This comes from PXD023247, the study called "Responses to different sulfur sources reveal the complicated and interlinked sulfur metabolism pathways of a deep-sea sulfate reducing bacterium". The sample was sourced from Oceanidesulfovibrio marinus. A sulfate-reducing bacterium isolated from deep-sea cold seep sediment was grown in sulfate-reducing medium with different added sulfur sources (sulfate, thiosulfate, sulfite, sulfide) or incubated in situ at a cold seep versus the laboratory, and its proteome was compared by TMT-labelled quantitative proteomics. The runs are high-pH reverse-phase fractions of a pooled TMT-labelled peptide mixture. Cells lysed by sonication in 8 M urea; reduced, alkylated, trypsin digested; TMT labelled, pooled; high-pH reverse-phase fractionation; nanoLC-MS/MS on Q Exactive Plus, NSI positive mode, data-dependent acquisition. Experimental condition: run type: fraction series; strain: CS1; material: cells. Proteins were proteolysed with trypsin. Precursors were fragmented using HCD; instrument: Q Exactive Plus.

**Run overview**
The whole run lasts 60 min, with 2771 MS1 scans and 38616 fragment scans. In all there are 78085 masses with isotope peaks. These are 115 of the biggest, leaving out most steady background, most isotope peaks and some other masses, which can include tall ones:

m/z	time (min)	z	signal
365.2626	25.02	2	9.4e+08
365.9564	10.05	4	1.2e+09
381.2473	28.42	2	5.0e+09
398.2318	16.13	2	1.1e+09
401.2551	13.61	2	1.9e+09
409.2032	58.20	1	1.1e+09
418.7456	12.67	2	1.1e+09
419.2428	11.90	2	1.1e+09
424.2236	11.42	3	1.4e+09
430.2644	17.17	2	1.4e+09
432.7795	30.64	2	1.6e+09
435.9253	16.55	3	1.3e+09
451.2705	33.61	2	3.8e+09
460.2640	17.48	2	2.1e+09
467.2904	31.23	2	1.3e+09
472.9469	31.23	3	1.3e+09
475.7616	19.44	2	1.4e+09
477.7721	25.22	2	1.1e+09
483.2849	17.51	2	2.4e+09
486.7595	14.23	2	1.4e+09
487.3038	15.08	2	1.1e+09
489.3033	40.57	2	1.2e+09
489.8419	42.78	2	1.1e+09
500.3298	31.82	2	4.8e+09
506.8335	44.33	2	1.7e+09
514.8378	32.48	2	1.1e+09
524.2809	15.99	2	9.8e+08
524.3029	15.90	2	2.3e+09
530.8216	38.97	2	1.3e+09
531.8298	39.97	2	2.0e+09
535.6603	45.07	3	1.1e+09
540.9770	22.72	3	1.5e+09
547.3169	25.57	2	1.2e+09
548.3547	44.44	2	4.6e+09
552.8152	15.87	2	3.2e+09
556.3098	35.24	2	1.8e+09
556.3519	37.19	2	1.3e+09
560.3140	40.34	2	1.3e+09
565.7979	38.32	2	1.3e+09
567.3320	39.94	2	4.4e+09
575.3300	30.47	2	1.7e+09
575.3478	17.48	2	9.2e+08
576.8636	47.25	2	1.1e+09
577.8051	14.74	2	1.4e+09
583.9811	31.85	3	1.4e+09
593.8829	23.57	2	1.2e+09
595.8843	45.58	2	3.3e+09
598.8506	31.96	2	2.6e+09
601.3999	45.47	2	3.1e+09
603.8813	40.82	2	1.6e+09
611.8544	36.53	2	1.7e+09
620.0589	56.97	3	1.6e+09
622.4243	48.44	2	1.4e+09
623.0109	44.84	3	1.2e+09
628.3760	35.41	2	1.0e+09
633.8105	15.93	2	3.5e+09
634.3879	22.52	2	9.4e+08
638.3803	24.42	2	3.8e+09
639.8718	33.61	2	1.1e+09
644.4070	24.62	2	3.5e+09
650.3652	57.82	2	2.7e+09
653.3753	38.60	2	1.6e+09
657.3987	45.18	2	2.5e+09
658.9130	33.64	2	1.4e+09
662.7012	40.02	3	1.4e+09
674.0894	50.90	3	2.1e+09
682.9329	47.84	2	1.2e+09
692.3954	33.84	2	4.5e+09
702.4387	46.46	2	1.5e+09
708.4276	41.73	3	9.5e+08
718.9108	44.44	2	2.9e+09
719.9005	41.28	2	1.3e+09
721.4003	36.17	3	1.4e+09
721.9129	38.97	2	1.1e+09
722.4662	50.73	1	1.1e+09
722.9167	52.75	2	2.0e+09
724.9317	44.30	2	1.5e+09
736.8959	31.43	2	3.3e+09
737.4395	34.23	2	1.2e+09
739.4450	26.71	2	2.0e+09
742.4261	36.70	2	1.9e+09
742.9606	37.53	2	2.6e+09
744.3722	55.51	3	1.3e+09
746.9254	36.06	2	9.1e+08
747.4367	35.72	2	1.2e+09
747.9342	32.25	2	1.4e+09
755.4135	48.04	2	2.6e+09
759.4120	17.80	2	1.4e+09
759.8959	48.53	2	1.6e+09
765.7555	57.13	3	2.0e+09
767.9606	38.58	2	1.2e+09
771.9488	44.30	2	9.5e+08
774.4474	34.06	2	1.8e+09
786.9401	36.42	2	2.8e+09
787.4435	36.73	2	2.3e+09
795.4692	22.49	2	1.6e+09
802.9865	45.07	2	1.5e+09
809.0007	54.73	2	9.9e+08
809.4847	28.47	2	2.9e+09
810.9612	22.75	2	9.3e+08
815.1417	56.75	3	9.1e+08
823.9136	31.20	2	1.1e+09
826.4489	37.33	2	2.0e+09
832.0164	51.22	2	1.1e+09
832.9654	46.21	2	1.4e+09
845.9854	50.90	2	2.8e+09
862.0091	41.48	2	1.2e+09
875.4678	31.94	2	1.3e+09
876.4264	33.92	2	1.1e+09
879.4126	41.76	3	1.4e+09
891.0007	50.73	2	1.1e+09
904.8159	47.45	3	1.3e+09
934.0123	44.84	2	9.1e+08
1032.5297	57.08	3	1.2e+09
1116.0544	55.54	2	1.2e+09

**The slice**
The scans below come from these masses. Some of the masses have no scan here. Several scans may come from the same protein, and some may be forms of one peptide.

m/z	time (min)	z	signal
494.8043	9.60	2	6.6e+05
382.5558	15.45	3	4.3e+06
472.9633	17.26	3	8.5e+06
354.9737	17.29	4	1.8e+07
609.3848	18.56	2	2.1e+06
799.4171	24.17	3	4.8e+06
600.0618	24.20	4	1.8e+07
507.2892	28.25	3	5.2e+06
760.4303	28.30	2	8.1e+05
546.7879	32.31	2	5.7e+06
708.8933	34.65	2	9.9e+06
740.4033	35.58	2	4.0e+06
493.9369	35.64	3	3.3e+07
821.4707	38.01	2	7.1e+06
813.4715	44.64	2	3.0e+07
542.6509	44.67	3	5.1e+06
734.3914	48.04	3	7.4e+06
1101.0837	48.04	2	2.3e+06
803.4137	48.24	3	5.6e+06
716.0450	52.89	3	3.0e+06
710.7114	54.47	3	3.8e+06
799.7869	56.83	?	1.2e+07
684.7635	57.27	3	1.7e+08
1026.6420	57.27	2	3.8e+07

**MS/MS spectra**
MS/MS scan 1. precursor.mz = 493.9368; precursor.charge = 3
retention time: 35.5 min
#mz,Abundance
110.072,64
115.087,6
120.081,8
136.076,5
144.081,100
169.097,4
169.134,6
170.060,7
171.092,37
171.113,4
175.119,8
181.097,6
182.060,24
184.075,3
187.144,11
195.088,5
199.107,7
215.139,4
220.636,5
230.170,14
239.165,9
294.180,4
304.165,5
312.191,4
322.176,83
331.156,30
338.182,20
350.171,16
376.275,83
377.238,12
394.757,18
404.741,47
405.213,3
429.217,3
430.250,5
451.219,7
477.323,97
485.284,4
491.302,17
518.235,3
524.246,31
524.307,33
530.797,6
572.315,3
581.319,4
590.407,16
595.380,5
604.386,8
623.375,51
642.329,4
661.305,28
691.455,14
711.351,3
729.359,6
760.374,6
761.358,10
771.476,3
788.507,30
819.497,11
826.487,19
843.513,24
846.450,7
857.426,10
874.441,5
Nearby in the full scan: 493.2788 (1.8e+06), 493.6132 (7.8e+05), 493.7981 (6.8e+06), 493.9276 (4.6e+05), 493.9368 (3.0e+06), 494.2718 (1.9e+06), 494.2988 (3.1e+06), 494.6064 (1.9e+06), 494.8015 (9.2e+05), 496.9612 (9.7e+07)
Assignment: [TMT6plex]-FFVPVHGEYR
Confidence in the match: confident, 99%
Protein: Ribonuclease J (rnj, A0ABX6NHR6)
Peak annotations: 110.072 (imm. H); 120.081 (imm. F); 136.076 (imm. Y); 175.119 (y1); 230.170 (tag ion); 331.156 (y5^2+); 338.182 (y2); 377.238 (b1); 429.217 (y7^2+); 524.246 (y4); 524.307 (b2); 595.380 (a3); 623.375 (b3); 661.305 (y5); 760.374 (y6); 819.497 (b5); 857.426 (y7)

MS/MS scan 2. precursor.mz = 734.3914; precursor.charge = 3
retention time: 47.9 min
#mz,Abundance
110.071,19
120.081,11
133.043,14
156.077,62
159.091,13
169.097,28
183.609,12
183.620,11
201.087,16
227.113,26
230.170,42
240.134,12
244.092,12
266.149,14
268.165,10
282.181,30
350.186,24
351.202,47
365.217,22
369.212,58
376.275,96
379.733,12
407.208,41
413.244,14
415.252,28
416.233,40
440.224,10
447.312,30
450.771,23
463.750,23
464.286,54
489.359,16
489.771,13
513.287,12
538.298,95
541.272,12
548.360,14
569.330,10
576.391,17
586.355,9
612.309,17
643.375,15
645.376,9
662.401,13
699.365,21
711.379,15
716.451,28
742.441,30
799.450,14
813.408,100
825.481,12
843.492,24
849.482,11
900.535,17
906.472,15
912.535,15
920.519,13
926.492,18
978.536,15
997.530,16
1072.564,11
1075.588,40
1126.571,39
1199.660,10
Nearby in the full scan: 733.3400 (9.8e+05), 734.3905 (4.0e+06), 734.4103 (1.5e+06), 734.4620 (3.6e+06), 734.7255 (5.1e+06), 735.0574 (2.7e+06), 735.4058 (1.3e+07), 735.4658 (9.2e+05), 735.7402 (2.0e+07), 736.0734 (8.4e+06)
Assignment: [TMT6plex]-DAPWNIAEPPAVVATGGVAH
Confidence in the match: confident, 99%
Protein: Type III pantothenate kinase (coaX, A0ABX6NI80)
Peak annotations: 110.071 (imm. H); 156.077 (y1); 159.091 (imm. W); 227.113 (y2); 230.170 (tag ion); 266.149 (internal-PPA); 268.165 (internal-PAV); 365.217 (internal-PPAV); 416.233 (b2); 440.224 (y5); 464.286 (internal-PPAVV); 489.771 (y11^2+); 513.287 (b3); 538.298 (y12^2+); 541.272 (y6); 612.309 (y7); 699.365 (b4); 711.379 (y8); 813.408 (b5); 926.492 (b6); 978.536 (y11); 997.530 (b7); 1075.588 (y12); 1126.571 (b8)

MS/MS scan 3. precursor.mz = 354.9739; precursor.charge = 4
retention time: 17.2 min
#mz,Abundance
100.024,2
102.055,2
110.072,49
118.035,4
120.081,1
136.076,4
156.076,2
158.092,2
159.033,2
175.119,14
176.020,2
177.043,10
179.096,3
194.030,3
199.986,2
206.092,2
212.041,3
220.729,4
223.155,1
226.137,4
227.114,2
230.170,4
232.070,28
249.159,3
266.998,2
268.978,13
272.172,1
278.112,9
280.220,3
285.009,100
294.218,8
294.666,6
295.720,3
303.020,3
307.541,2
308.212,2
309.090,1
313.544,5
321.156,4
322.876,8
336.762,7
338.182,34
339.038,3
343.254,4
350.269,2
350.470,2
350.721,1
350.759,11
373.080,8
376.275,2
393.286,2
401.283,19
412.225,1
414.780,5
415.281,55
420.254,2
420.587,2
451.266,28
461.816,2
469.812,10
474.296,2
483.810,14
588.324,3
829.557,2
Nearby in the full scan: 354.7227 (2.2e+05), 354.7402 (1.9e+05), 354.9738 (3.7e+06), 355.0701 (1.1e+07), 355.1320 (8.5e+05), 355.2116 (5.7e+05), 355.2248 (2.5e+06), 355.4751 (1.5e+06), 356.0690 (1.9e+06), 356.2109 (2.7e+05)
Assignment: [TMT6plex]-K[TMT6plex]IEHLYR
Confidence in the match: confident, 99%
Protein: Uncharacterized protein (DQK91_21755, A0A6P1ZDK0)
Peak annotations: 102.055 (imm. E); 110.072 (imm. H); 136.076 (imm. Y); 158.092 (y1-NH3); 175.119 (y1); 226.137 (y3^2+); 230.170 (tag ion); 294.218 (b1^2+); 294.666 (y4^2+); 321.156 (y2-NH3); 322.876 (b4^3+); 338.182 (y2); 350.470 (precursor-H2O^4+); 350.721 (precursor-H2O^4+ isotope); 350.759 (b2^2+); 415.281 (b3^2+); 451.266 (y3); 483.810 (b4^2+); 588.324 (y4); 829.557 (b3)

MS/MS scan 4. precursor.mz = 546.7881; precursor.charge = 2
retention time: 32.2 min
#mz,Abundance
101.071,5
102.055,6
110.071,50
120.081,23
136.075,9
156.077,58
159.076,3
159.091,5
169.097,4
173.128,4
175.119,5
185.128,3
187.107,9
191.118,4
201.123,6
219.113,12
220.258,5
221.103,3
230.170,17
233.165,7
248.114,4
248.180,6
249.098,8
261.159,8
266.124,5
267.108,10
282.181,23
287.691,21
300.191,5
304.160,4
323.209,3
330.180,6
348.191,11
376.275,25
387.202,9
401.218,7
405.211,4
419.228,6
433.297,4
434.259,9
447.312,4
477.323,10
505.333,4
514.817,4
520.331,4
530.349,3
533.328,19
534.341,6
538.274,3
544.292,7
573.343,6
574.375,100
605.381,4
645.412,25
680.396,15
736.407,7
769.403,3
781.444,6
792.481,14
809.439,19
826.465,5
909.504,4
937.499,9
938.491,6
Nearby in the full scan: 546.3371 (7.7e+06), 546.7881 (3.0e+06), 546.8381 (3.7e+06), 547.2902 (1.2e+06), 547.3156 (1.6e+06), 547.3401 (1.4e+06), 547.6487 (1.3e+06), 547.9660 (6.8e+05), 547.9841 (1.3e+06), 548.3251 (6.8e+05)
Assignment: [TMT6plex]-GFVFEQH
Confidence in the match: probable, 95%
Protein: Ribonuclease J (rnj, A0ABX6NHR6)
Peak annotations: 101.071 (imm. Q); 102.055 (imm. E); 110.071 (imm. H); 120.081 (imm. F); 156.077 (y1); 230.170 (tag ion); 266.124 (y2-H2O); 267.108 (y2-NH3); 434.259 (b2); 505.333 (a3); 533.328 (b3); 538.274 (precursor-NH3^2+); 680.396 (b4); 781.444 (a5); 809.439 (b5); 909.504 (a6); 937.499 (b6)

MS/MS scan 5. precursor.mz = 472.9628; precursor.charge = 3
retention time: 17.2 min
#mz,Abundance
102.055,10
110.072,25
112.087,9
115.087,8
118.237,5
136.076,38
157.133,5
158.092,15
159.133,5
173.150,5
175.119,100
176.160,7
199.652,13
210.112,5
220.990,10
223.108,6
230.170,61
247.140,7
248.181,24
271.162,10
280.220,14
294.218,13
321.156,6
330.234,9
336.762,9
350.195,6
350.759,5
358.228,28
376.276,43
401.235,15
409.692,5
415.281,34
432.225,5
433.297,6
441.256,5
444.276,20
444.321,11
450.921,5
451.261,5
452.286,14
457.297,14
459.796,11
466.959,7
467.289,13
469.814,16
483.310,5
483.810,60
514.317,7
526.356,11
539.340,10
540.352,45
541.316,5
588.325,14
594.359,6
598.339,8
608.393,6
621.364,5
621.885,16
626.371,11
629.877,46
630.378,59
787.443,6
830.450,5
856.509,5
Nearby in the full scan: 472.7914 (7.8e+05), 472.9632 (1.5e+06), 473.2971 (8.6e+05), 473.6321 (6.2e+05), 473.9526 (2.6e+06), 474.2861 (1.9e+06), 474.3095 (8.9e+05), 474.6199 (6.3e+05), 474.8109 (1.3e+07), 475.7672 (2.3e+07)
Same neutral mass as scan 3, in a different charge state and at about the same time. Shared peaks include that scan's b1^2+, b2^2+, b3^2+, b4^2+, y1, y3 and y4.
Assignment: [TMT6plex]-K[TMT6plex]IEHLYR
Confidence in the match: confident, 99%
Protein: Uncharacterized protein (DQK91_21755, A0A6P1ZDK0)
Peak annotations: 102.055 (imm. E); 110.072 (imm. H); 112.087 (imm. R-NH3); 136.076 (imm. Y); 158.092 (y1-NH3); 175.119 (y1); 230.170 (tag ion); 294.218 (b1^2+); 321.156 (y2-NH3); 350.759 (b2^2+); 415.281 (b3^2+); 451.261 (y3); 466.959 (precursor-H2O^3+); 467.289 (precursor-NH3^3+); 483.810 (b4^2+); 540.352 (b5^2+); 588.325 (y4); 621.885 (b6^2+); 830.450 (y6)

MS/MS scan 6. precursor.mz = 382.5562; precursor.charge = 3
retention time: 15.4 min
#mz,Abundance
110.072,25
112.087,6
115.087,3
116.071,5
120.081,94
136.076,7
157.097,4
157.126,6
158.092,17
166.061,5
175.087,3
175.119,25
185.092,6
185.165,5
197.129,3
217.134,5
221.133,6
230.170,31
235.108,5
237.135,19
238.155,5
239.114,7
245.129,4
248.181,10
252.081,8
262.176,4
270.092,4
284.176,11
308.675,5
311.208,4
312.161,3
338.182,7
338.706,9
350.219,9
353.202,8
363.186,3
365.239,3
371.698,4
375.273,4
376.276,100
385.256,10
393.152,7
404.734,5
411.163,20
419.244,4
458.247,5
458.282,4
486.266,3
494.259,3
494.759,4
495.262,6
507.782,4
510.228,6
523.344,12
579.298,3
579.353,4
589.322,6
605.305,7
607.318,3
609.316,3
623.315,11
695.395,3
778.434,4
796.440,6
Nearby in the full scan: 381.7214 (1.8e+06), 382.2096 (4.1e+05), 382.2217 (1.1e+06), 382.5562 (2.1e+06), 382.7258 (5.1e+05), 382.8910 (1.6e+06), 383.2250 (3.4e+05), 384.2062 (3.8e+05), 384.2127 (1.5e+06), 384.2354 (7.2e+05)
Assignment: LVHTGDFK[TMT6plex]
Confidence in the match: probable, 85%
Protein: Ribonuclease J (rnj, A0ABX6NHR6)
Peak annotations: 110.072 (imm. H); 120.081 (imm. F); 185.165 (a2); 217.134 (b4-H2O^2+); 230.170 (tag ion); 237.135 (internal-VH); 239.114 (internal-HT); 262.176 (y2^2+); 312.161 (b6^2+); 338.182 (internal-VHT); 350.219 (b3); 376.276 (y1); 411.163 (internal-HTGD); 458.247 (y6-H2O^2+); 507.782 (y7-H2O^2+); 523.344 (y2); 605.305 (b6-H2O); 623.315 (b6); 695.395 (y4); 778.434 (y5-H2O); 796.440 (y5)

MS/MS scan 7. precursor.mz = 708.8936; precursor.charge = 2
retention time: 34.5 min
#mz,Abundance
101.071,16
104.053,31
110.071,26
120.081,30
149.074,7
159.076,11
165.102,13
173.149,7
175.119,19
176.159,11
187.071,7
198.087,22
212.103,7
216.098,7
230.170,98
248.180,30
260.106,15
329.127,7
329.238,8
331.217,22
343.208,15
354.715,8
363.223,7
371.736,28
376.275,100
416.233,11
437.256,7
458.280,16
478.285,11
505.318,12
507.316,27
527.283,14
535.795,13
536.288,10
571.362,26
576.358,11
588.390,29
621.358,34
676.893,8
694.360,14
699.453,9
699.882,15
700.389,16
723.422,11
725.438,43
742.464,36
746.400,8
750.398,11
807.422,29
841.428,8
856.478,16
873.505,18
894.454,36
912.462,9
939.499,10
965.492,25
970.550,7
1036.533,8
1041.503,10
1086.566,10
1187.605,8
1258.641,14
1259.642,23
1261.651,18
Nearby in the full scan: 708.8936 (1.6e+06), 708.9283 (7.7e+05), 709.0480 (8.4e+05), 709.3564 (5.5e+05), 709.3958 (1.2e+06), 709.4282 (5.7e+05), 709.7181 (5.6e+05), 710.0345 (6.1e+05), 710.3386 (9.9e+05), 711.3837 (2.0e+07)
Assignment: [TMT6plex]-TFSEFAEK[TMT6plex]
Confidence in the match: confident, 99%
Protein: Dehydrogenase (E8L03_11100, A0ABX6NL14)
Peak annotations: 120.081 (imm. F); 230.170 (tag ion); 331.217 (b1); 376.275 (y1); 478.285 (b2); 505.318 (y2); 576.358 (y3); 694.360 (b4); 699.882 (precursor-H2O^2+); 700.389 (precursor-H2O^2+ isotope); 723.422 (y4); 841.428 (b5); 894.454 (b6-H2O); 912.462 (b6); 939.499 (y6); 1041.503 (b7); 1086.566 (y7)

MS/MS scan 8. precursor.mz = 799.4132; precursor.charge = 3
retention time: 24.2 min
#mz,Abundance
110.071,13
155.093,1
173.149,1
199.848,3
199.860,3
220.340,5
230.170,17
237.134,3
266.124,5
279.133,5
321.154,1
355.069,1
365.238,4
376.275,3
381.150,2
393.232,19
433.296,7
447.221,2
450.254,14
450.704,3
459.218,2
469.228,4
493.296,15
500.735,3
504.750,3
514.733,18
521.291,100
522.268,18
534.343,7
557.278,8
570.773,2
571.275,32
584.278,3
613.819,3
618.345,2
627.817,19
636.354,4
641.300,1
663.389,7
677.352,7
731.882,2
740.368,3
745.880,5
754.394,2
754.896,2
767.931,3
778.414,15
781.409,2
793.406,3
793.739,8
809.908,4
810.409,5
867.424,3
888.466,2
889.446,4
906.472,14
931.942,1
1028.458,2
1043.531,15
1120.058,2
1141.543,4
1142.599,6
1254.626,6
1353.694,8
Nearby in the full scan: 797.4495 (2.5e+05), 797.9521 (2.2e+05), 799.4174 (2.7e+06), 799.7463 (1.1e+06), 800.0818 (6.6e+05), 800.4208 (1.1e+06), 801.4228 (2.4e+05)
Assignment: [TMT6plex]-GC[Carbamidomethyl]HGVC[Carbamidomethyl]QLLVHQDETGK[TMT6plex]
Confidence in the match: confident, 99%
Protein: Dehydrogenase (E8L03_11100, A0ABX6NL14)
Peak annotations: 110.071 (imm. H); 230.170 (tag ion); 237.134 (internal-VH); 266.124 (internal-HQ); 321.154 (b4^2+); 376.275 (y1); 381.150 (internal-HQD); 433.296 (y2); 447.221 (b2); 450.704 (b6^2+); 514.733 (b7^2+); 522.268 (y7^2+); 534.343 (y3); 571.275 (b8^2+); 584.278 (b3); 627.817 (b9^2+); 641.300 (b4); 663.389 (y4); 677.352 (b10^2+); 740.368 (b5); 745.880 (b11^2+); 778.414 (y5); 793.406 (precursor-H2O^3+); 793.739 (precursor-NH3^3+); 809.908 (b12^2+); 810.409 (b12^2+ isotope); 867.424 (b13^2+); 888.466 (y6-H2O); 889.446 (y6-NH3); 906.472 (y6); 931.942 (b14^2+); 1028.458 (b7); 1043.531 (y7); 1141.543 (b8); 1142.599 (y8); 1254.626 (b9); 1353.694 (b10)

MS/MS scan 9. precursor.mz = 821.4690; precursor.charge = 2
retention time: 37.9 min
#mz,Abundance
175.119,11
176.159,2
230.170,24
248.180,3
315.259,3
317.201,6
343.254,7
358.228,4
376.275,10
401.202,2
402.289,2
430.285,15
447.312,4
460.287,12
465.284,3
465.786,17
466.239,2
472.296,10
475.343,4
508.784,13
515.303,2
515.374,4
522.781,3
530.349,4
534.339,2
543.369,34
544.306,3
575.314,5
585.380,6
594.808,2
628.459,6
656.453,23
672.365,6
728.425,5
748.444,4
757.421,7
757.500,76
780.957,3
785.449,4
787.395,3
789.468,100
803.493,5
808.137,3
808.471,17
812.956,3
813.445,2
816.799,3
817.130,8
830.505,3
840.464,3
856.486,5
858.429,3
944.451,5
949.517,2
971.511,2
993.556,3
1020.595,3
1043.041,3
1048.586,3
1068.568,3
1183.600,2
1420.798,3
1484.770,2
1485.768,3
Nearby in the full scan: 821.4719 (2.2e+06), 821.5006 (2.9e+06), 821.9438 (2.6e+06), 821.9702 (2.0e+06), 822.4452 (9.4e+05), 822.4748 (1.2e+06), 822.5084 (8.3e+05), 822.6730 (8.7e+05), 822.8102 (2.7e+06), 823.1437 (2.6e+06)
Assignment: [TMT6plex]-LELYSNVM[Oxidation]AK[TMT6plex]
Confidence in the match: probable, 90%
Protein: Dehydrogenase (E8L03_11100, A0ABX6NL14)
Peak annotations: 230.170 (tag ion); 315.259 (a1); 343.254 (b1); 376.275 (y1); 430.285 (y2-NH3); 447.312 (y2); 472.296 (b2); 530.349 (y3-CH4SO); 585.380 (b3); 748.444 (b4); 789.468 (precursor-CH4SO^2+); 812.956 (precursor-NH3^2+); 949.517 (b6); 993.556 (y7-CH4SO); 1020.595 (a7); 1048.586 (b7)

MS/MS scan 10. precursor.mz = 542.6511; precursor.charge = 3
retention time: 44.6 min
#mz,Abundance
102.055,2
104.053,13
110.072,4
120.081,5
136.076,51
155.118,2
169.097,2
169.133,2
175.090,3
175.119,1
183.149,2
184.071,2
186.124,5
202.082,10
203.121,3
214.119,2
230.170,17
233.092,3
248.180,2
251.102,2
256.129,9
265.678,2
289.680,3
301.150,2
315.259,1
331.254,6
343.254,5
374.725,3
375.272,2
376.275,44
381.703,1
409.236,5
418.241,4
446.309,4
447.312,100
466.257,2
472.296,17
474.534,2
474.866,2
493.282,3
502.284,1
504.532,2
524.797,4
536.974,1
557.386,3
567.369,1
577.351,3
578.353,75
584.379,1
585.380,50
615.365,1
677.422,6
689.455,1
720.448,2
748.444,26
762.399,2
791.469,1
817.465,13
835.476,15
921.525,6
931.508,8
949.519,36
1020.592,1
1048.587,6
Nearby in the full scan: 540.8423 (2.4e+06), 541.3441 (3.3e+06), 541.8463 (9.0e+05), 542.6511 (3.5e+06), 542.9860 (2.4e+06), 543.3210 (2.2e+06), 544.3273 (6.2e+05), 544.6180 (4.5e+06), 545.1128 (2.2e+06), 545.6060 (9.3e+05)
Relative to scan 9, this peptide measures about 15.99 Da lighter. Shared peaks include scan 9's b1, b2, b3, b4, b6, b7, y1 and y2.
Assignment: [TMT6plex]-LELYSNVMAK[TMT6plex]
Confidence in the match: confident, 99%
Protein: Dehydrogenase (E8L03_11100, A0ABX6NL14)
Peak annotations: 102.055 (imm. E); 104.053 (imm. M); 136.076 (imm. Y); 184.071 (internal-SN-H2O); 186.124 (internal-NV-CO); 202.082 (internal-SN); 214.119 (internal-NV); 230.170 (tag ion); 233.092 (internal-YS-H2O); 251.102 (internal-YS); 289.680 (y3^2+); 301.150 (internal-SNV); 315.259 (a1); 343.254 (b1); 376.275 (y1); 447.312 (y2); 472.296 (b2); 536.974 (precursor-NH3^3+); 557.386 (a3); 567.369 (b3-H2O); 578.353 (y3); 585.380 (b3); 677.422 (y4); 720.448 (a4); 748.444 (b4); 791.469 (y5); 817.465 (b5-H2O); 835.476 (b5); 921.525 (a6); 931.508 (b6-H2O); 949.519 (b6); 1020.592 (a7); 1048.587 (b7)

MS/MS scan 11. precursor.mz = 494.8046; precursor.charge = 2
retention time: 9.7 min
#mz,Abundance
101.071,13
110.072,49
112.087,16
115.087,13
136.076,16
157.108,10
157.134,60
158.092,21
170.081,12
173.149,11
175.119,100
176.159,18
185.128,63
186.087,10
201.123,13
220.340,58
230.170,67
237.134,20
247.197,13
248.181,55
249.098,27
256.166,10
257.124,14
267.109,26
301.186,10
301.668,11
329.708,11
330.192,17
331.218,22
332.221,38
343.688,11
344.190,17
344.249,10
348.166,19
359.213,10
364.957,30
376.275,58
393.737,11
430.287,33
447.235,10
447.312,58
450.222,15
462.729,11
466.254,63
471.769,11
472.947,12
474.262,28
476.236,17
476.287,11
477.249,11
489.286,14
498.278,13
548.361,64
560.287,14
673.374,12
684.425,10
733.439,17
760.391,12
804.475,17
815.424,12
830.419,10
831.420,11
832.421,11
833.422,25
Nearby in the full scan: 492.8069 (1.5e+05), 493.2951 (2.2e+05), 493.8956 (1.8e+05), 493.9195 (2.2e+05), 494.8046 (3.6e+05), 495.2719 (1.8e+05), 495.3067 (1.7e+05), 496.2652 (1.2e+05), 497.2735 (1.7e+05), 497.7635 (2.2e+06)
Assignment: ALAGQTAK[TMT6plex]
Confidence in the match: confident, 98%
Protein: Type III pantothenate kinase (coaX, A0ABX6NI80)
Peak annotations: 101.071 (imm. Q); 157.134 (a2); 185.128 (b2); 230.170 (tag ion); 256.166 (b3); 257.124 (internal-AGQ); 329.708 (y4-H2O^2+); 376.275 (y1); 393.737 (y6-H2O^2+); 430.287 (y2-NH3); 447.312 (y2); 548.361 (y3); 733.439 (y5); 804.475 (y6)

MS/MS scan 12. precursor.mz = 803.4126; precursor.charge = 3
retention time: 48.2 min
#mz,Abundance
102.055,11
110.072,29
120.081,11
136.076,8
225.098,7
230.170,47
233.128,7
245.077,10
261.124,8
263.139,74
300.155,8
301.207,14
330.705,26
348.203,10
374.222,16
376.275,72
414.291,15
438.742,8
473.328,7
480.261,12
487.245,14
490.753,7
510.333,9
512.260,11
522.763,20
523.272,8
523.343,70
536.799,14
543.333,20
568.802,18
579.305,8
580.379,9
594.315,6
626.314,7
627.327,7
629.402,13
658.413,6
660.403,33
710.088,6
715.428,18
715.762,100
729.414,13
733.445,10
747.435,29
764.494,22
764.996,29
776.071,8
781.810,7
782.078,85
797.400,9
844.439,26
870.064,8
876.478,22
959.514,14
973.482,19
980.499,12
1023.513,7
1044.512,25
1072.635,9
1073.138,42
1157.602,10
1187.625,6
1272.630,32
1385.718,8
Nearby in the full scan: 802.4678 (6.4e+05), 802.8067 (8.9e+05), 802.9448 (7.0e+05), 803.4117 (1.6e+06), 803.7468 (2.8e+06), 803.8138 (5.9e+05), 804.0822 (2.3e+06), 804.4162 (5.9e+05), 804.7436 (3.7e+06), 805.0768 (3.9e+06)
Assignment: [TMT6plex]-AIEWDEALDLM[Oxidation]ESHFK[TMT6plex]
Confidence in the match: confident, 99%
Protein: Dehydrogenase (E8L03_11100, A0ABX6NL14)
Peak annotations: 102.055 (imm. E); 110.072 (imm. H); 120.081 (imm. F); 225.098 (internal-SH); 230.170 (tag ion); 245.077 (internal-DE); 261.124 (internal-LM[Oxidation]); 300.155 (internal-ALD); 301.207 (b1); 330.705 (y3^2+); 374.222 (y4^2+); 376.275 (y1); 414.291 (b2); 438.742 (y5^2+); 480.261 (y6-CH4SO^2+); 512.260 (y6^2+); 523.343 (y2); 536.799 (y7-CH4SO^2+); 543.333 (b3); 568.802 (y7^2+); 594.315 (y8-CH4SO^2+); 626.314 (y8^2+); 660.403 (y3); 729.414 (b4); 747.435 (y4); 782.078 (precursor-CH4SO^3+); 797.400 (precursor-H2O^3+); 844.439 (b5); 876.478 (y5); 959.514 (y6-CH4SO); 973.482 (b6); 1023.513 (y6); 1044.512 (b7); 1157.602 (b8); 1187.625 (y8-CH4SO); 1272.630 (b9); 1385.718 (b10)

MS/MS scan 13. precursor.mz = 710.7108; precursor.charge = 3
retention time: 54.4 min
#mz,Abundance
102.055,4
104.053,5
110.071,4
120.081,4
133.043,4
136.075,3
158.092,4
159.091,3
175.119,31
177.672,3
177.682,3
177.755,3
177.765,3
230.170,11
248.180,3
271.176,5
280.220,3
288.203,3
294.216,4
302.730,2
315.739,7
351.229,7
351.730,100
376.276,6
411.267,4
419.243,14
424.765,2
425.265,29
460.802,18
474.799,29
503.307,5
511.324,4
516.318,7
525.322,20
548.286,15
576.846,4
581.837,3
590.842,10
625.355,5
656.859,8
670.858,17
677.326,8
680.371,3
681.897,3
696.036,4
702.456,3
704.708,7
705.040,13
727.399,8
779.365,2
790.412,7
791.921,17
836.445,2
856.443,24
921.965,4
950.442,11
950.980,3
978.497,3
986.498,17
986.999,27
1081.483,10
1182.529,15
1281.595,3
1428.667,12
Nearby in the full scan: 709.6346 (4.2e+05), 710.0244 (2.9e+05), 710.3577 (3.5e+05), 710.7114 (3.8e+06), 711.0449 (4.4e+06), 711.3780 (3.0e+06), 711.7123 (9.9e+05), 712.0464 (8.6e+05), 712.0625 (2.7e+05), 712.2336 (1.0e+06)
Assignment: [TMT6plex]-K[TMT6plex]DFVTMC[Carbamidomethyl]LEEMLR
Confidence in the match: confident, 99%
Protein: Uncharacterized protein (DQK91_21755, A0A6P1ZDK0)
Peak annotations: 102.055 (imm. E); 104.053 (imm. M); 120.081 (imm. F); 133.043 (imm. C(cam)); 158.092 (y1-NH3); 175.119 (y1); 230.170 (tag ion); 271.176 (y2-NH3); 288.203 (y2); 294.216 (b1^2+); 351.730 (b2^2+); 419.243 (y3); 425.265 (b3^2+); 474.799 (b4^2+); 516.318 (b5-H2O^2+); 525.322 (b5^2+); 548.286 (y4); 581.837 (b6-H2O^2+); 590.842 (b6^2+); 670.858 (b7^2+); 677.326 (y5); 702.456 (b2); 704.708 (precursor-H2O^3+); 705.040 (precursor-NH3^3+); 727.399 (b8^2+); 790.412 (y6); 791.921 (b9^2+); 856.443 (b10^2+); 921.965 (b11^2+); 950.442 (y7); 978.497 (b12^2+); 1081.483 (y8); 1182.529 (y9); 1281.595 (y10); 1428.667 (y11)

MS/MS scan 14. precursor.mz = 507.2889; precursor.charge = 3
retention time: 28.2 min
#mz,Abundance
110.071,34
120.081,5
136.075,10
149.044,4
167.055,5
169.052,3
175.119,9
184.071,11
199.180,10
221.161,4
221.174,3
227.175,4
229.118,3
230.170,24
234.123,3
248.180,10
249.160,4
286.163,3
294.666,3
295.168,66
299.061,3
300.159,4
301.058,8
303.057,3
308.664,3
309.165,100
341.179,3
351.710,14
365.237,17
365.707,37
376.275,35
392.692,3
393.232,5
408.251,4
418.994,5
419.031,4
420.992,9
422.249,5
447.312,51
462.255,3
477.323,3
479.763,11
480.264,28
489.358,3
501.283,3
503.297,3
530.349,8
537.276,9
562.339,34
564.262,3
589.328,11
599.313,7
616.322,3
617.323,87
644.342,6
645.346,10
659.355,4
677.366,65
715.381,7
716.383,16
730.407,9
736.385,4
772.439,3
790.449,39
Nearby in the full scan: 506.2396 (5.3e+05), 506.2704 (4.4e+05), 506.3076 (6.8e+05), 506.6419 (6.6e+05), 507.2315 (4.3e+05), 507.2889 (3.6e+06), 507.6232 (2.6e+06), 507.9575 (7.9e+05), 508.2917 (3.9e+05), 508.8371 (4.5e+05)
Assignment: [TMT6plex]-YSHLLDDAK[TMT6plex]
Confidence in the match: confident, 99%
Protein: Ribonuclease J (rnj, A0ABX6NHR6)
Peak annotations: 110.071 (imm. H); 136.075 (imm. Y); 199.180 (internal-LL-CO); 227.175 (internal-LL); 229.118 (internal-LD); 230.170 (tag ion); 300.159 (b3-H2O^2+); 309.165 (b3^2+); 365.237 (a1); 365.707 (b4^2+); 376.275 (y1); 393.232 (b1); 422.249 (b5^2+); 447.312 (y2); 462.255 (b2-H2O); 479.763 (b6^2+); 480.264 (b2); 501.283 (precursor-H2O^3+); 537.276 (b7^2+); 562.339 (y3); 589.328 (a3); 599.313 (b3-H2O); 617.323 (b3); 659.355 (y4-H2O); 677.366 (y4); 730.407 (b4); 772.439 (y5-H2O); 790.449 (y5)

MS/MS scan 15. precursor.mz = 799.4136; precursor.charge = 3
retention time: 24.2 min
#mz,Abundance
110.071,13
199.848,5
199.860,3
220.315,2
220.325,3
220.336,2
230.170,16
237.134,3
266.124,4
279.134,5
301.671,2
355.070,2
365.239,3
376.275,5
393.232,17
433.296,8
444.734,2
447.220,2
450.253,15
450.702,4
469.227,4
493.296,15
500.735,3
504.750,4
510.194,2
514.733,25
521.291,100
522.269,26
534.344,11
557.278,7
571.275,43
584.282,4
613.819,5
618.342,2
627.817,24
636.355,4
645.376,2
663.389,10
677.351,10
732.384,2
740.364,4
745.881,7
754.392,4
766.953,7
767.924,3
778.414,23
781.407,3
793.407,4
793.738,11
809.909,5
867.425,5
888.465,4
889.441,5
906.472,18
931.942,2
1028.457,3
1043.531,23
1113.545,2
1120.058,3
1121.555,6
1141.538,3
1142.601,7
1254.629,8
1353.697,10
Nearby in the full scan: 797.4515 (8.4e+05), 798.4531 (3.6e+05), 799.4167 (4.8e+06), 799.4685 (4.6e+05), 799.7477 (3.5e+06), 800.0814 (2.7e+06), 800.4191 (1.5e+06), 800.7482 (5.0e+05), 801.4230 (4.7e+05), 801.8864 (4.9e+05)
Same precursor as scan 8 and at about the same time. The peaks in common include that scan's y2, y3, y4, y5, y6, y7, y7^2+ and y8.
Assignment: [TMT6plex]-GC[Carbamidomethyl]HGVC[Carbamidomethyl]QLLVHQDETGK[TMT6plex]
Confidence in the match: confident, 99%
Protein: Dehydrogenase (E8L03_11100, A0ABX6NL14)
Peak annotations: 110.071 (imm. H); 230.170 (tag ion); 237.134 (internal-VH); 266.124 (internal-HQ); 376.275 (y1); 433.296 (y2); 444.734 (y6-H2O^2+); 447.220 (b2); 450.702 (b6^2+); 510.194 (internal-HQDE); 514.733 (b7^2+); 522.269 (y7^2+); 534.344 (y3); 571.275 (b8^2+); 584.282 (b3); 627.817 (b9^2+); 645.376 (y4-H2O); 663.389 (y4); 677.351 (b10^2+); 740.364 (b5); 745.881 (b11^2+); 778.414 (y5); 793.407 (precursor-H2O^3+); 793.738 (precursor-NH3^3+); 809.909 (b12^2+); 867.425 (b13^2+); 888.465 (y6-H2O); 889.441 (y6-NH3); 906.472 (y6); 931.942 (b14^2+); 1028.457 (b7); 1043.531 (y7); 1113.545 (a8); 1141.538 (b8); 1142.601 (y8); 1254.629 (b9); 1353.697 (b10)

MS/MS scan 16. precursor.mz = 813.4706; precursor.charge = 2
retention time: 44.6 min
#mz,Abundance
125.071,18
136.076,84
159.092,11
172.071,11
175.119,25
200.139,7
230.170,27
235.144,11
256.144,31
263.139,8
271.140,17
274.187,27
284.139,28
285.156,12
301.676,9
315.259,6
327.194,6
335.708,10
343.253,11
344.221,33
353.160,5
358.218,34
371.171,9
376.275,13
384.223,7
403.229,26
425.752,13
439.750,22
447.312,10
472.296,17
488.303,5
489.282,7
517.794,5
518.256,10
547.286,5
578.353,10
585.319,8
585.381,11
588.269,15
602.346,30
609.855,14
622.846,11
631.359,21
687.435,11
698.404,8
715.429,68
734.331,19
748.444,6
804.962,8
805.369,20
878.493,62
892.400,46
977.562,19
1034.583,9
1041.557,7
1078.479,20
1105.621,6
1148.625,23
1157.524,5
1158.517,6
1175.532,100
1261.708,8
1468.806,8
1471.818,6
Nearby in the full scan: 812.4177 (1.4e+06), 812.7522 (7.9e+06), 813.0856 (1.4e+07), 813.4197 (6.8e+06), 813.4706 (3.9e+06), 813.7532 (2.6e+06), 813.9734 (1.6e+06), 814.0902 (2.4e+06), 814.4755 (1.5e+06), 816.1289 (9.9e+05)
The same neutral mass as scan 10, in a different charge state and at about the same time. The peaks in common include that scan's b1, b2, b3, b4, y1, y2 and y3.
Assignment: [TMT6plex]-LELYSNVMAK[TMT6plex]
Confidence in the match: confident, 99%
Protein: Dehydrogenase (E8L03_11100, A0ABX6NL14)
Peak annotations: 136.076 (imm. Y); 230.170 (tag ion); 315.259 (a1); 343.253 (b1); 376.275 (y1); 439.750 (y6^2+); 447.312 (y2); 472.296 (b2); 578.353 (y3); 585.381 (b3); 748.444 (b4); 804.962 (precursor-NH3^2+); 878.493 (y6); 1041.557 (y7)

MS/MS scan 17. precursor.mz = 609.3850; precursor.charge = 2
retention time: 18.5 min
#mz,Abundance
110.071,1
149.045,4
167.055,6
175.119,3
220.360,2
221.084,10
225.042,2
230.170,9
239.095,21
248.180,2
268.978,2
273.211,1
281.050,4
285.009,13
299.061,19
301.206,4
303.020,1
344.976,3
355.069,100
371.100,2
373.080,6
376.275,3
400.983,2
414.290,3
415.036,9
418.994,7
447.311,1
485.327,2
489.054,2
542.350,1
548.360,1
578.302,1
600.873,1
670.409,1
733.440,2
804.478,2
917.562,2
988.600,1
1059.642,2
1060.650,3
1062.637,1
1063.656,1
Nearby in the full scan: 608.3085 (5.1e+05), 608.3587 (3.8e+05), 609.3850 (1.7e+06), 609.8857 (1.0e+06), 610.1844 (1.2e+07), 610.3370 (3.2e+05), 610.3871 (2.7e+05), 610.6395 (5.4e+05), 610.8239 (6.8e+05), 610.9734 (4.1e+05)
Relative to scan 11, the neutral mass is about 229.16 Da heavier. The peaks in common include scan 11's y1, y2, y3, y5 and y6. Moved by the same mass: scan 11's b2 to 414.290, b3 to 485.327.
Assignment: [TMT6plex]-ALAGQTAK[TMT6plex]
Confidence in the match: probable, 90%
Protein: Type III pantothenate kinase (coaX, A0ABX6NI80)
Peak annotations: 230.170 (tag ion); 273.211 (a1); 301.206 (b1); 376.275 (y1); 414.290 (b2); 447.311 (y2); 485.327 (b3); 542.350 (b4); 548.360 (y3); 600.873 (precursor-NH3^2+); 670.409 (b5); 733.440 (y5); 804.478 (y6); 917.562 (y7)

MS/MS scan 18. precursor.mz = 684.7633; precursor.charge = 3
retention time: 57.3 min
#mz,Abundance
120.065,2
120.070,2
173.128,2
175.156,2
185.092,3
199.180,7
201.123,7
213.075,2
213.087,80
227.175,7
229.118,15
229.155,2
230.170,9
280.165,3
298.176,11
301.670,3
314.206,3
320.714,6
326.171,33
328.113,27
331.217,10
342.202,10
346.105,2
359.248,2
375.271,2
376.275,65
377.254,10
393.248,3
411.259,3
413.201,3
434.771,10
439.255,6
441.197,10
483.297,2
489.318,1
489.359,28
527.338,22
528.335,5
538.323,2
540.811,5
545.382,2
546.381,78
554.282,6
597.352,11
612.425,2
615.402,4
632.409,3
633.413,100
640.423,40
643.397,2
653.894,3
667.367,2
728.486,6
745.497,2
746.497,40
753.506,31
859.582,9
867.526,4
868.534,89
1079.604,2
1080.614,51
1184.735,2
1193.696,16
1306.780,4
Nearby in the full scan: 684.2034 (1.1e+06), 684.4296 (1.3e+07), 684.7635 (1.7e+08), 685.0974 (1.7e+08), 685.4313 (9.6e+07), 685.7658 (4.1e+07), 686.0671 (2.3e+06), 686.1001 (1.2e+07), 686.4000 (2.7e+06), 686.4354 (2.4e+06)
Assignment: [TMT6plex]-TPVILDPDLLLSGLK[TMT6plex]
Confidence in the match: confident, 99%
Protein: Type III pantothenate kinase (coaX, A0ABX6NI80)
Peak annotations: 173.128 (internal-LS-CO); 185.092 (internal-DP-CO); 199.180 (internal-IL-CO); 201.123 (internal-LS); 213.087 (internal-DP); 227.175 (internal-IL); 229.118 (internal-LD); 230.170 (tag ion); 314.206 (internal-LLS); 326.171 (internal-LDP); 328.113 (internal-DPD); 331.217 (b1); 342.202 (internal-ILD); 359.248 (y1-NH3); 376.275 (y1); 439.255 (internal-ILDP); 441.197 (internal-LDPD); 489.359 (y2); 527.338 (b3); 538.323 (internal-PVILD); 546.381 (y3); 612.425 (a4); 615.402 (y4-H2O); 633.413 (y4); 640.423 (b4); 728.486 (y5-H2O); 746.497 (y5); 753.506 (b5); 859.582 (y6); 868.534 (b6); 1080.614 (b8); 1184.735 (y9); 1193.696 (b9); 1306.780 (b10)

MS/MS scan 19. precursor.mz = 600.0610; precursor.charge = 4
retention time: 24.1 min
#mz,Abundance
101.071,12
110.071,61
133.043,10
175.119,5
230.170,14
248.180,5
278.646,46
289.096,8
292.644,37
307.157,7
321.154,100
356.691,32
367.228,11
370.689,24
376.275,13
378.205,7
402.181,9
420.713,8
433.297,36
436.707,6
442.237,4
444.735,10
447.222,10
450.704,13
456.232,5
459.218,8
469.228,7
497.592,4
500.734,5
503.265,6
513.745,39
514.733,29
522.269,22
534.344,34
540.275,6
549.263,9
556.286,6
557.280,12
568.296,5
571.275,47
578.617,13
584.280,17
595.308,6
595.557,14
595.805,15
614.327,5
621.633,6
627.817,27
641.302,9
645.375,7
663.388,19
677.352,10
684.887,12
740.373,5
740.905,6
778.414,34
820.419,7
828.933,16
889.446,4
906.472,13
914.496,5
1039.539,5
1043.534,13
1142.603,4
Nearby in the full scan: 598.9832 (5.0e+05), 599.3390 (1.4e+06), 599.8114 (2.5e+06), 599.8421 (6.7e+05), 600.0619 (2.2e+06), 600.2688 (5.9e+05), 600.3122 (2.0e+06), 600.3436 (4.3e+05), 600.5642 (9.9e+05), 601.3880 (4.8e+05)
Assignment: [TMT6plex]-GC[Carbamidomethyl]HGVC[Carbamidomethyl]QLLVHQDETGK[TMT6plex] at M+1
Confidence in the match: confident, 99%
Protein: Dehydrogenase (E8L03_11100, A0ABX6NL14)
Peak annotations: 101.071 (imm. Q); 110.071 (imm. H); 133.043 (imm. C(cam)); 230.170 (tag ion); 289.096 (internal-C[Carbamidomethyl]Q); 292.644 (b3^2+); 321.154 (b4^2+); 370.689 (b5^2+); 376.275 (y1); 402.181 (internal-C[Carbamidomethyl]QL); 433.297 (y2); 444.735 (y6-H2O^2+); 447.222 (b2); 450.704 (b6^2+); 497.592 (b11^3+); 514.733 (b7^2+); 522.269 (y7^2+); 534.344 (y3); 540.275 (b12^3+); 556.286 (a3); 571.275 (b8^2+); 578.617 (b13^3+); 584.280 (b3); 595.308 (precursor-H2O^4+); 595.557 (precursor-NH3^4+); 595.805 (precursor-NH3^4+ isotope); 621.633 (b14^3+); 627.817 (b9^2+); 641.302 (b4); 645.375 (y4-H2O); 663.388 (y4); 677.352 (b10^2+); 684.887 (y10^2+); 740.373 (b5); 778.414 (y5); 820.419 (y12-NH3^2+); 828.933 (y12^2+); 889.446 (y6-NH3); 906.472 (y6); 1043.534 (y7); 1142.603 (y8)

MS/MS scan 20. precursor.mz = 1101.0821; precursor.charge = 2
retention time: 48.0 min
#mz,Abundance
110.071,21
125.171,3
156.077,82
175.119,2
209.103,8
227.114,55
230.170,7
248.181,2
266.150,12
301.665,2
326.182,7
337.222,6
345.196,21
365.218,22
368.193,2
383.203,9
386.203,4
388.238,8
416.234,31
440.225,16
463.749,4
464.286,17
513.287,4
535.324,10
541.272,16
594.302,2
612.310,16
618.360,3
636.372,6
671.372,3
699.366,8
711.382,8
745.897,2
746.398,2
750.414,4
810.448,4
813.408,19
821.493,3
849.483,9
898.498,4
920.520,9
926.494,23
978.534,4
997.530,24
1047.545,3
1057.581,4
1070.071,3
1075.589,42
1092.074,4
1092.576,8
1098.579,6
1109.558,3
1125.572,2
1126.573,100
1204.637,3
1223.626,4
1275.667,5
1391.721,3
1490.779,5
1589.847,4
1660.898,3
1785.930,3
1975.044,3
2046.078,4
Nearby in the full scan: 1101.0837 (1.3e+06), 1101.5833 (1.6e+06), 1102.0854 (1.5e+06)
The same neutral mass as scan 2, in a different charge state and at about the same time. Shared peaks include scan 2's y1, y2, y5, y6, y7, y8, y11 and y12.
Assignment: [TMT6plex]-DAPWNIAEPPAVVATGGVAH
Confidence in the match: confident, 99%
Protein: Type III pantothenate kinase (coaX, A0ABX6NI80)
Peak annotations: 110.071 (imm. H); 156.077 (y1); 209.103 (y2-H2O); 227.114 (y2); 230.170 (tag ion); 266.150 (internal-PPA); 326.182 (y3); 345.196 (b1); 365.218 (internal-PPAV); 383.203 (y4); 388.238 (a2); 416.234 (b2); 440.225 (y5); 464.286 (internal-PPAVV); 513.287 (b3); 535.324 (internal-PPAVVA); 541.272 (y6); 594.302 (y7-H2O); 612.310 (y7); 671.372 (a4); 699.366 (b4); 711.382 (y8); 810.448 (y9); 813.408 (b5); 898.498 (a6); 926.494 (b6); 978.534 (y11); 997.530 (b7); 1057.581 (y12-H2O); 1075.589 (y12); 1092.074 (precursor-H2O^2+); 1092.576 (precursor-NH3^2+); 1098.579 (a8); 1126.573 (b8); 1204.637 (y13); 1223.626 (b9); 1275.667 (y14); 1391.721 (b11); 1490.779 (b12); 1589.847 (b13); 1660.898 (b14); 1785.930 (y18); 1975.044 (b18); 2046.078 (b19)

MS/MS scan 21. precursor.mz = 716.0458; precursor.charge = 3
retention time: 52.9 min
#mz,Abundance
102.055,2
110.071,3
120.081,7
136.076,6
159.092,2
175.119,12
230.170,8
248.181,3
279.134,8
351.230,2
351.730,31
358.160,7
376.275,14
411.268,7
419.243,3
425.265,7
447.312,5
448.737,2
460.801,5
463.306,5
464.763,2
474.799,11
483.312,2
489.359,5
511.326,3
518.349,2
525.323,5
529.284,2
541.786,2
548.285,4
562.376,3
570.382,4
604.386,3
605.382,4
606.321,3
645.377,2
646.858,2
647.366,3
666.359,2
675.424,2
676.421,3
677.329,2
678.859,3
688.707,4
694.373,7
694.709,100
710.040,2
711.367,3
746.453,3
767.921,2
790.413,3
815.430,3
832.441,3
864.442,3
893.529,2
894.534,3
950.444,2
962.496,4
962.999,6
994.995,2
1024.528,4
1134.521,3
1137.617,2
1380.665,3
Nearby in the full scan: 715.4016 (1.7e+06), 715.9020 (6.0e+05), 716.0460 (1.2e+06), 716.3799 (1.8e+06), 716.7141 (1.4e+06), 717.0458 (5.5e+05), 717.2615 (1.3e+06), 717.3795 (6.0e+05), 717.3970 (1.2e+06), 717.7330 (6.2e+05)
Compared with scan 13, this peptide measures about 16.01 Da heavier. Shared peaks include that scan's b4^2+, b5^2+, y1, y3, y4, y5, y6 and y7. Shifted by that mass, divided by the ion's charge: that scan's b7^2+ to 678.859, b10^2+ to 864.442.
Assignment: [TMT6plex]-K[TMT6plex]DFVTM[Oxidation]C[Carbamidomethyl]LEEMLR
Confidence in the match: confident, 99%
Protein: Uncharacterized protein (DQK91_21755, A0A6P1ZDK0)
Peak annotations: 102.055 (imm. E); 120.081 (imm. F); 175.119 (y1); 230.170 (tag ion); 351.730 (b2^2+); 419.243 (y3); 425.265 (b3^2+); 474.799 (b4^2+); 525.323 (b5^2+); 548.285 (y4); 677.329 (y5); 678.859 (b7^2+); 694.709 (precursor-CH4SO^3+); 710.040 (precursor-H2O^3+); 790.413 (y6); 864.442 (b10^2+); 950.444 (y7); 1134.521 (y9-CH4SO); 1380.665 (y11-CH4SO)

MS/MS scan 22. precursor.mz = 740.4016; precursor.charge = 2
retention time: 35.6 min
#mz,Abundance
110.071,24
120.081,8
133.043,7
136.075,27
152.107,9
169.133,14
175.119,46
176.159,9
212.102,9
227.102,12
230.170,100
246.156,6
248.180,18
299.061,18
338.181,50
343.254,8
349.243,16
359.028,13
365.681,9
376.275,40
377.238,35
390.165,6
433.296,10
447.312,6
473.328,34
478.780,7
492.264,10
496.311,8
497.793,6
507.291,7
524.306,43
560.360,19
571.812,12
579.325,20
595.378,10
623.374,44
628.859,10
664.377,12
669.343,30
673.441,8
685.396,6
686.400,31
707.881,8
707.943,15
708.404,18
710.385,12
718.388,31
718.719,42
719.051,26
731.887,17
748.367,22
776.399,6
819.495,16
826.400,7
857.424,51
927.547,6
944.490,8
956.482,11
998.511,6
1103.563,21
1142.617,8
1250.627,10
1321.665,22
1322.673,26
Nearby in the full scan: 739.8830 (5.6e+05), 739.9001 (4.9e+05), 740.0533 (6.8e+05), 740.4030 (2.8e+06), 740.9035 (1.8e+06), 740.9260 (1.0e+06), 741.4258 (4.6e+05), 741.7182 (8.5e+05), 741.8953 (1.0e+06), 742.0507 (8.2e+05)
The same neutral mass as scan 1, in a different charge state and at about the same time. Shared peaks include that scan's b1, b2, b3, b5, y1, y2 and y7.
Assignment: [TMT6plex]-FFVPVHGEYR
Confidence in the match: confident, 99%
Protein: Ribonuclease J (rnj, A0ABX6NHR6)
Peak annotations: 110.071 (imm. H); 120.081 (imm. F); 136.075 (imm. Y); 175.119 (y1); 230.170 (tag ion); 338.181 (y2); 349.243 (a1); 377.238 (b1); 478.780 (b6^2+); 496.311 (a2); 507.291 (b7^2+); 524.306 (b2); 571.812 (b8^2+); 595.378 (a3); 623.374 (b3); 731.887 (precursor-NH3^2+); 819.495 (b5); 857.424 (y7); 1103.563 (y9); 1142.617 (b8)

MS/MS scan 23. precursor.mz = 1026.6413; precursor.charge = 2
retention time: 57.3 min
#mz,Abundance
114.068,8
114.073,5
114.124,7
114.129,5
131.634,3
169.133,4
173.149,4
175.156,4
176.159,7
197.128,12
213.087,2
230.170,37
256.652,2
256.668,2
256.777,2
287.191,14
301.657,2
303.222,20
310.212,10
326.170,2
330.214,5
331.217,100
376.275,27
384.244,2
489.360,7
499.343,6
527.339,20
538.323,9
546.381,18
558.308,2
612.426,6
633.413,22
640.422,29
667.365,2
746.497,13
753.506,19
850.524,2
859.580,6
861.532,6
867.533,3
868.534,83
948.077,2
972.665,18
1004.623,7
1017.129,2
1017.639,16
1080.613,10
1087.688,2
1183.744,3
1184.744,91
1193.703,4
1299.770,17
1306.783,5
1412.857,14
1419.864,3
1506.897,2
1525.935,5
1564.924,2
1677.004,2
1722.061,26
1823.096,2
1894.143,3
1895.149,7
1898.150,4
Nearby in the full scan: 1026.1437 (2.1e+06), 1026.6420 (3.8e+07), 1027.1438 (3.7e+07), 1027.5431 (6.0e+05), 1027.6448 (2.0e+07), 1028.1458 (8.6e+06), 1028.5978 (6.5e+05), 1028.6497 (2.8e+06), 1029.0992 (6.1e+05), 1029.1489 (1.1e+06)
The same neutral mass as scan 18, at another charge and at about the same time. The peaks in common include that scan's b10, y1, y2, y3, y4, y5, y6 and y9.
Assignment: [TMT6plex]-TPVILDPDLLLSGLK[TMT6plex]
Confidence in the match: confident, 99%
Protein: Type III pantothenate kinase (coaX, A0ABX6NI80)
Peak annotations: 169.133 (internal-PV-CO); 197.128 (internal-PV); 213.087 (internal-DP); 230.170 (tag ion); 303.222 (a1); 310.212 (internal-PVI); 326.170 (internal-LDP); 331.217 (b1); 376.275 (y1); 489.360 (y2); 499.343 (a3); 527.339 (b3); 538.323 (internal-PVILD); 546.381 (y3); 612.426 (a4); 633.413 (y4); 640.422 (b4); 746.497 (y5); 753.506 (b5); 850.524 (b6-H2O); 859.580 (y6); 861.532 (y14^2+); 868.534 (b6); 972.665 (y7); 1017.639 (precursor-H2O^2+); 1080.613 (b8); 1087.688 (y8); 1184.744 (y9); 1193.703 (b9); 1299.770 (y10); 1306.783 (b10); 1412.857 (y11); 1419.864 (b11); 1506.897 (b12); 1525.935 (y12); 1677.004 (b14); 1722.061 (y14)

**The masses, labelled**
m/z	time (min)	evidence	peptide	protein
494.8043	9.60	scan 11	ALAGQTAK[TMT6plex]	coaX
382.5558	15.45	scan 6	LVHTGDFK[TMT6plex]	rnj
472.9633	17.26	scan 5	[TMT6plex]-K[TMT6plex]IEHLYR	Uncharacterized protein (A0A6P1ZDK0)
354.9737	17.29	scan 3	[TMT6plex]-K[TMT6plex]IEHLYR	Uncharacterized protein (A0A6P1ZDK0)
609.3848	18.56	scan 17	[TMT6plex]-ALAGQTAK[TMT6plex]	coaX
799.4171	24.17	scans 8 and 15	[TMT6plex]-GC[Carbamidomethyl]HGVC[Carbamidomethyl]QLLVHQDETGK[TMT6plex]	Dehydrogenase (A0ABX6NL14)
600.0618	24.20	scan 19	[TMT6plex]-GC[Carbamidomethyl]HGVC[Carbamidomethyl]QLLVHQDETGK[TMT6plex] at M+1	Dehydrogenase (A0ABX6NL14)
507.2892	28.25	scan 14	[TMT6plex]-YSHLLDDAK[TMT6plex]	rnj
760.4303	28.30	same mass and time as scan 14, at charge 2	[TMT6plex]-YSHLLDDAK[TMT6plex]	rnj
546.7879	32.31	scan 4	[TMT6plex]-GFVFEQH	rnj
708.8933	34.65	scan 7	[TMT6plex]-TFSEFAEK[TMT6plex]	Dehydrogenase (A0ABX6NL14)
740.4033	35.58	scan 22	[TMT6plex]-FFVPVHGEYR	rnj
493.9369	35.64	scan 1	[TMT6plex]-FFVPVHGEYR	rnj
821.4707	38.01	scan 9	[TMT6plex]-LELYSNVM[Oxidation]AK[TMT6plex]	Dehydrogenase (A0ABX6NL14)
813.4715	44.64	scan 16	[TMT6plex]-LELYSNVMAK[TMT6plex]	Dehydrogenase (A0ABX6NL14)
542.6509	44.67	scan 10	[TMT6plex]-LELYSNVMAK[TMT6plex]	Dehydrogenase (A0ABX6NL14)
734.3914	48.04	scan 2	[TMT6plex]-DAPWNIAEPPAVVATGGVAH	coaX
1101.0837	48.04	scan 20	[TMT6plex]-DAPWNIAEPPAVVATGGVAH	coaX
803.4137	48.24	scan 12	[TMT6plex]-AIEWDEALDLM[Oxidation]ESHFK[TMT6plex]	Dehydrogenase (A0ABX6NL14)
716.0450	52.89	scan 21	[TMT6plex]-K[TMT6plex]DFVTM[Oxidation]C[Carbamidomethyl]LEEMLR	Uncharacterized protein (A0A6P1ZDK0)
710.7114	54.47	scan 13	[TMT6plex]-K[TMT6plex]DFVTMC[Carbamidomethyl]LEEMLR	Uncharacterized protein (A0A6P1ZDK0)
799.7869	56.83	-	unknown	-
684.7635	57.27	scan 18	[TMT6plex]-TPVILDPDLLLSGLK[TMT6plex]	coaX
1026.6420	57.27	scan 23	[TMT6plex]-TPVILDPDLLLSGLK[TMT6plex]	coaX

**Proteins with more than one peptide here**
- Scans 1, 4, 6, 14 and 22: 4 peptides of Ribonuclease J (rnj, A0ABX6NHR6). These scans cover residues 157-164, 384-393 and 490-505 of its 552 residues.
- Scans 2, 11, 17, 18, 20 and 23: 3 peptides of Type III pantothenate kinase (coaX, A0ABX6NI80). These scans cover residues 164-171, 222-241 and 249-263 of its 273 residues.
- Scans 3, 5, 13 and 21: 2 peptides of Uncharacterized protein (DQK91_21755, A0A6P1ZDK0). These scans cover residues 60-66 and 101-113 of its 189 residues.
- Scans 7, 8, 9, 10, 12, 15, 16 and 19: 4 peptides of Dehydrogenase (E8L03_11100, A0ABX6NL14). These scans cover residues 8-24, 75-90, 507-514 and 538-547 of its 709 residues.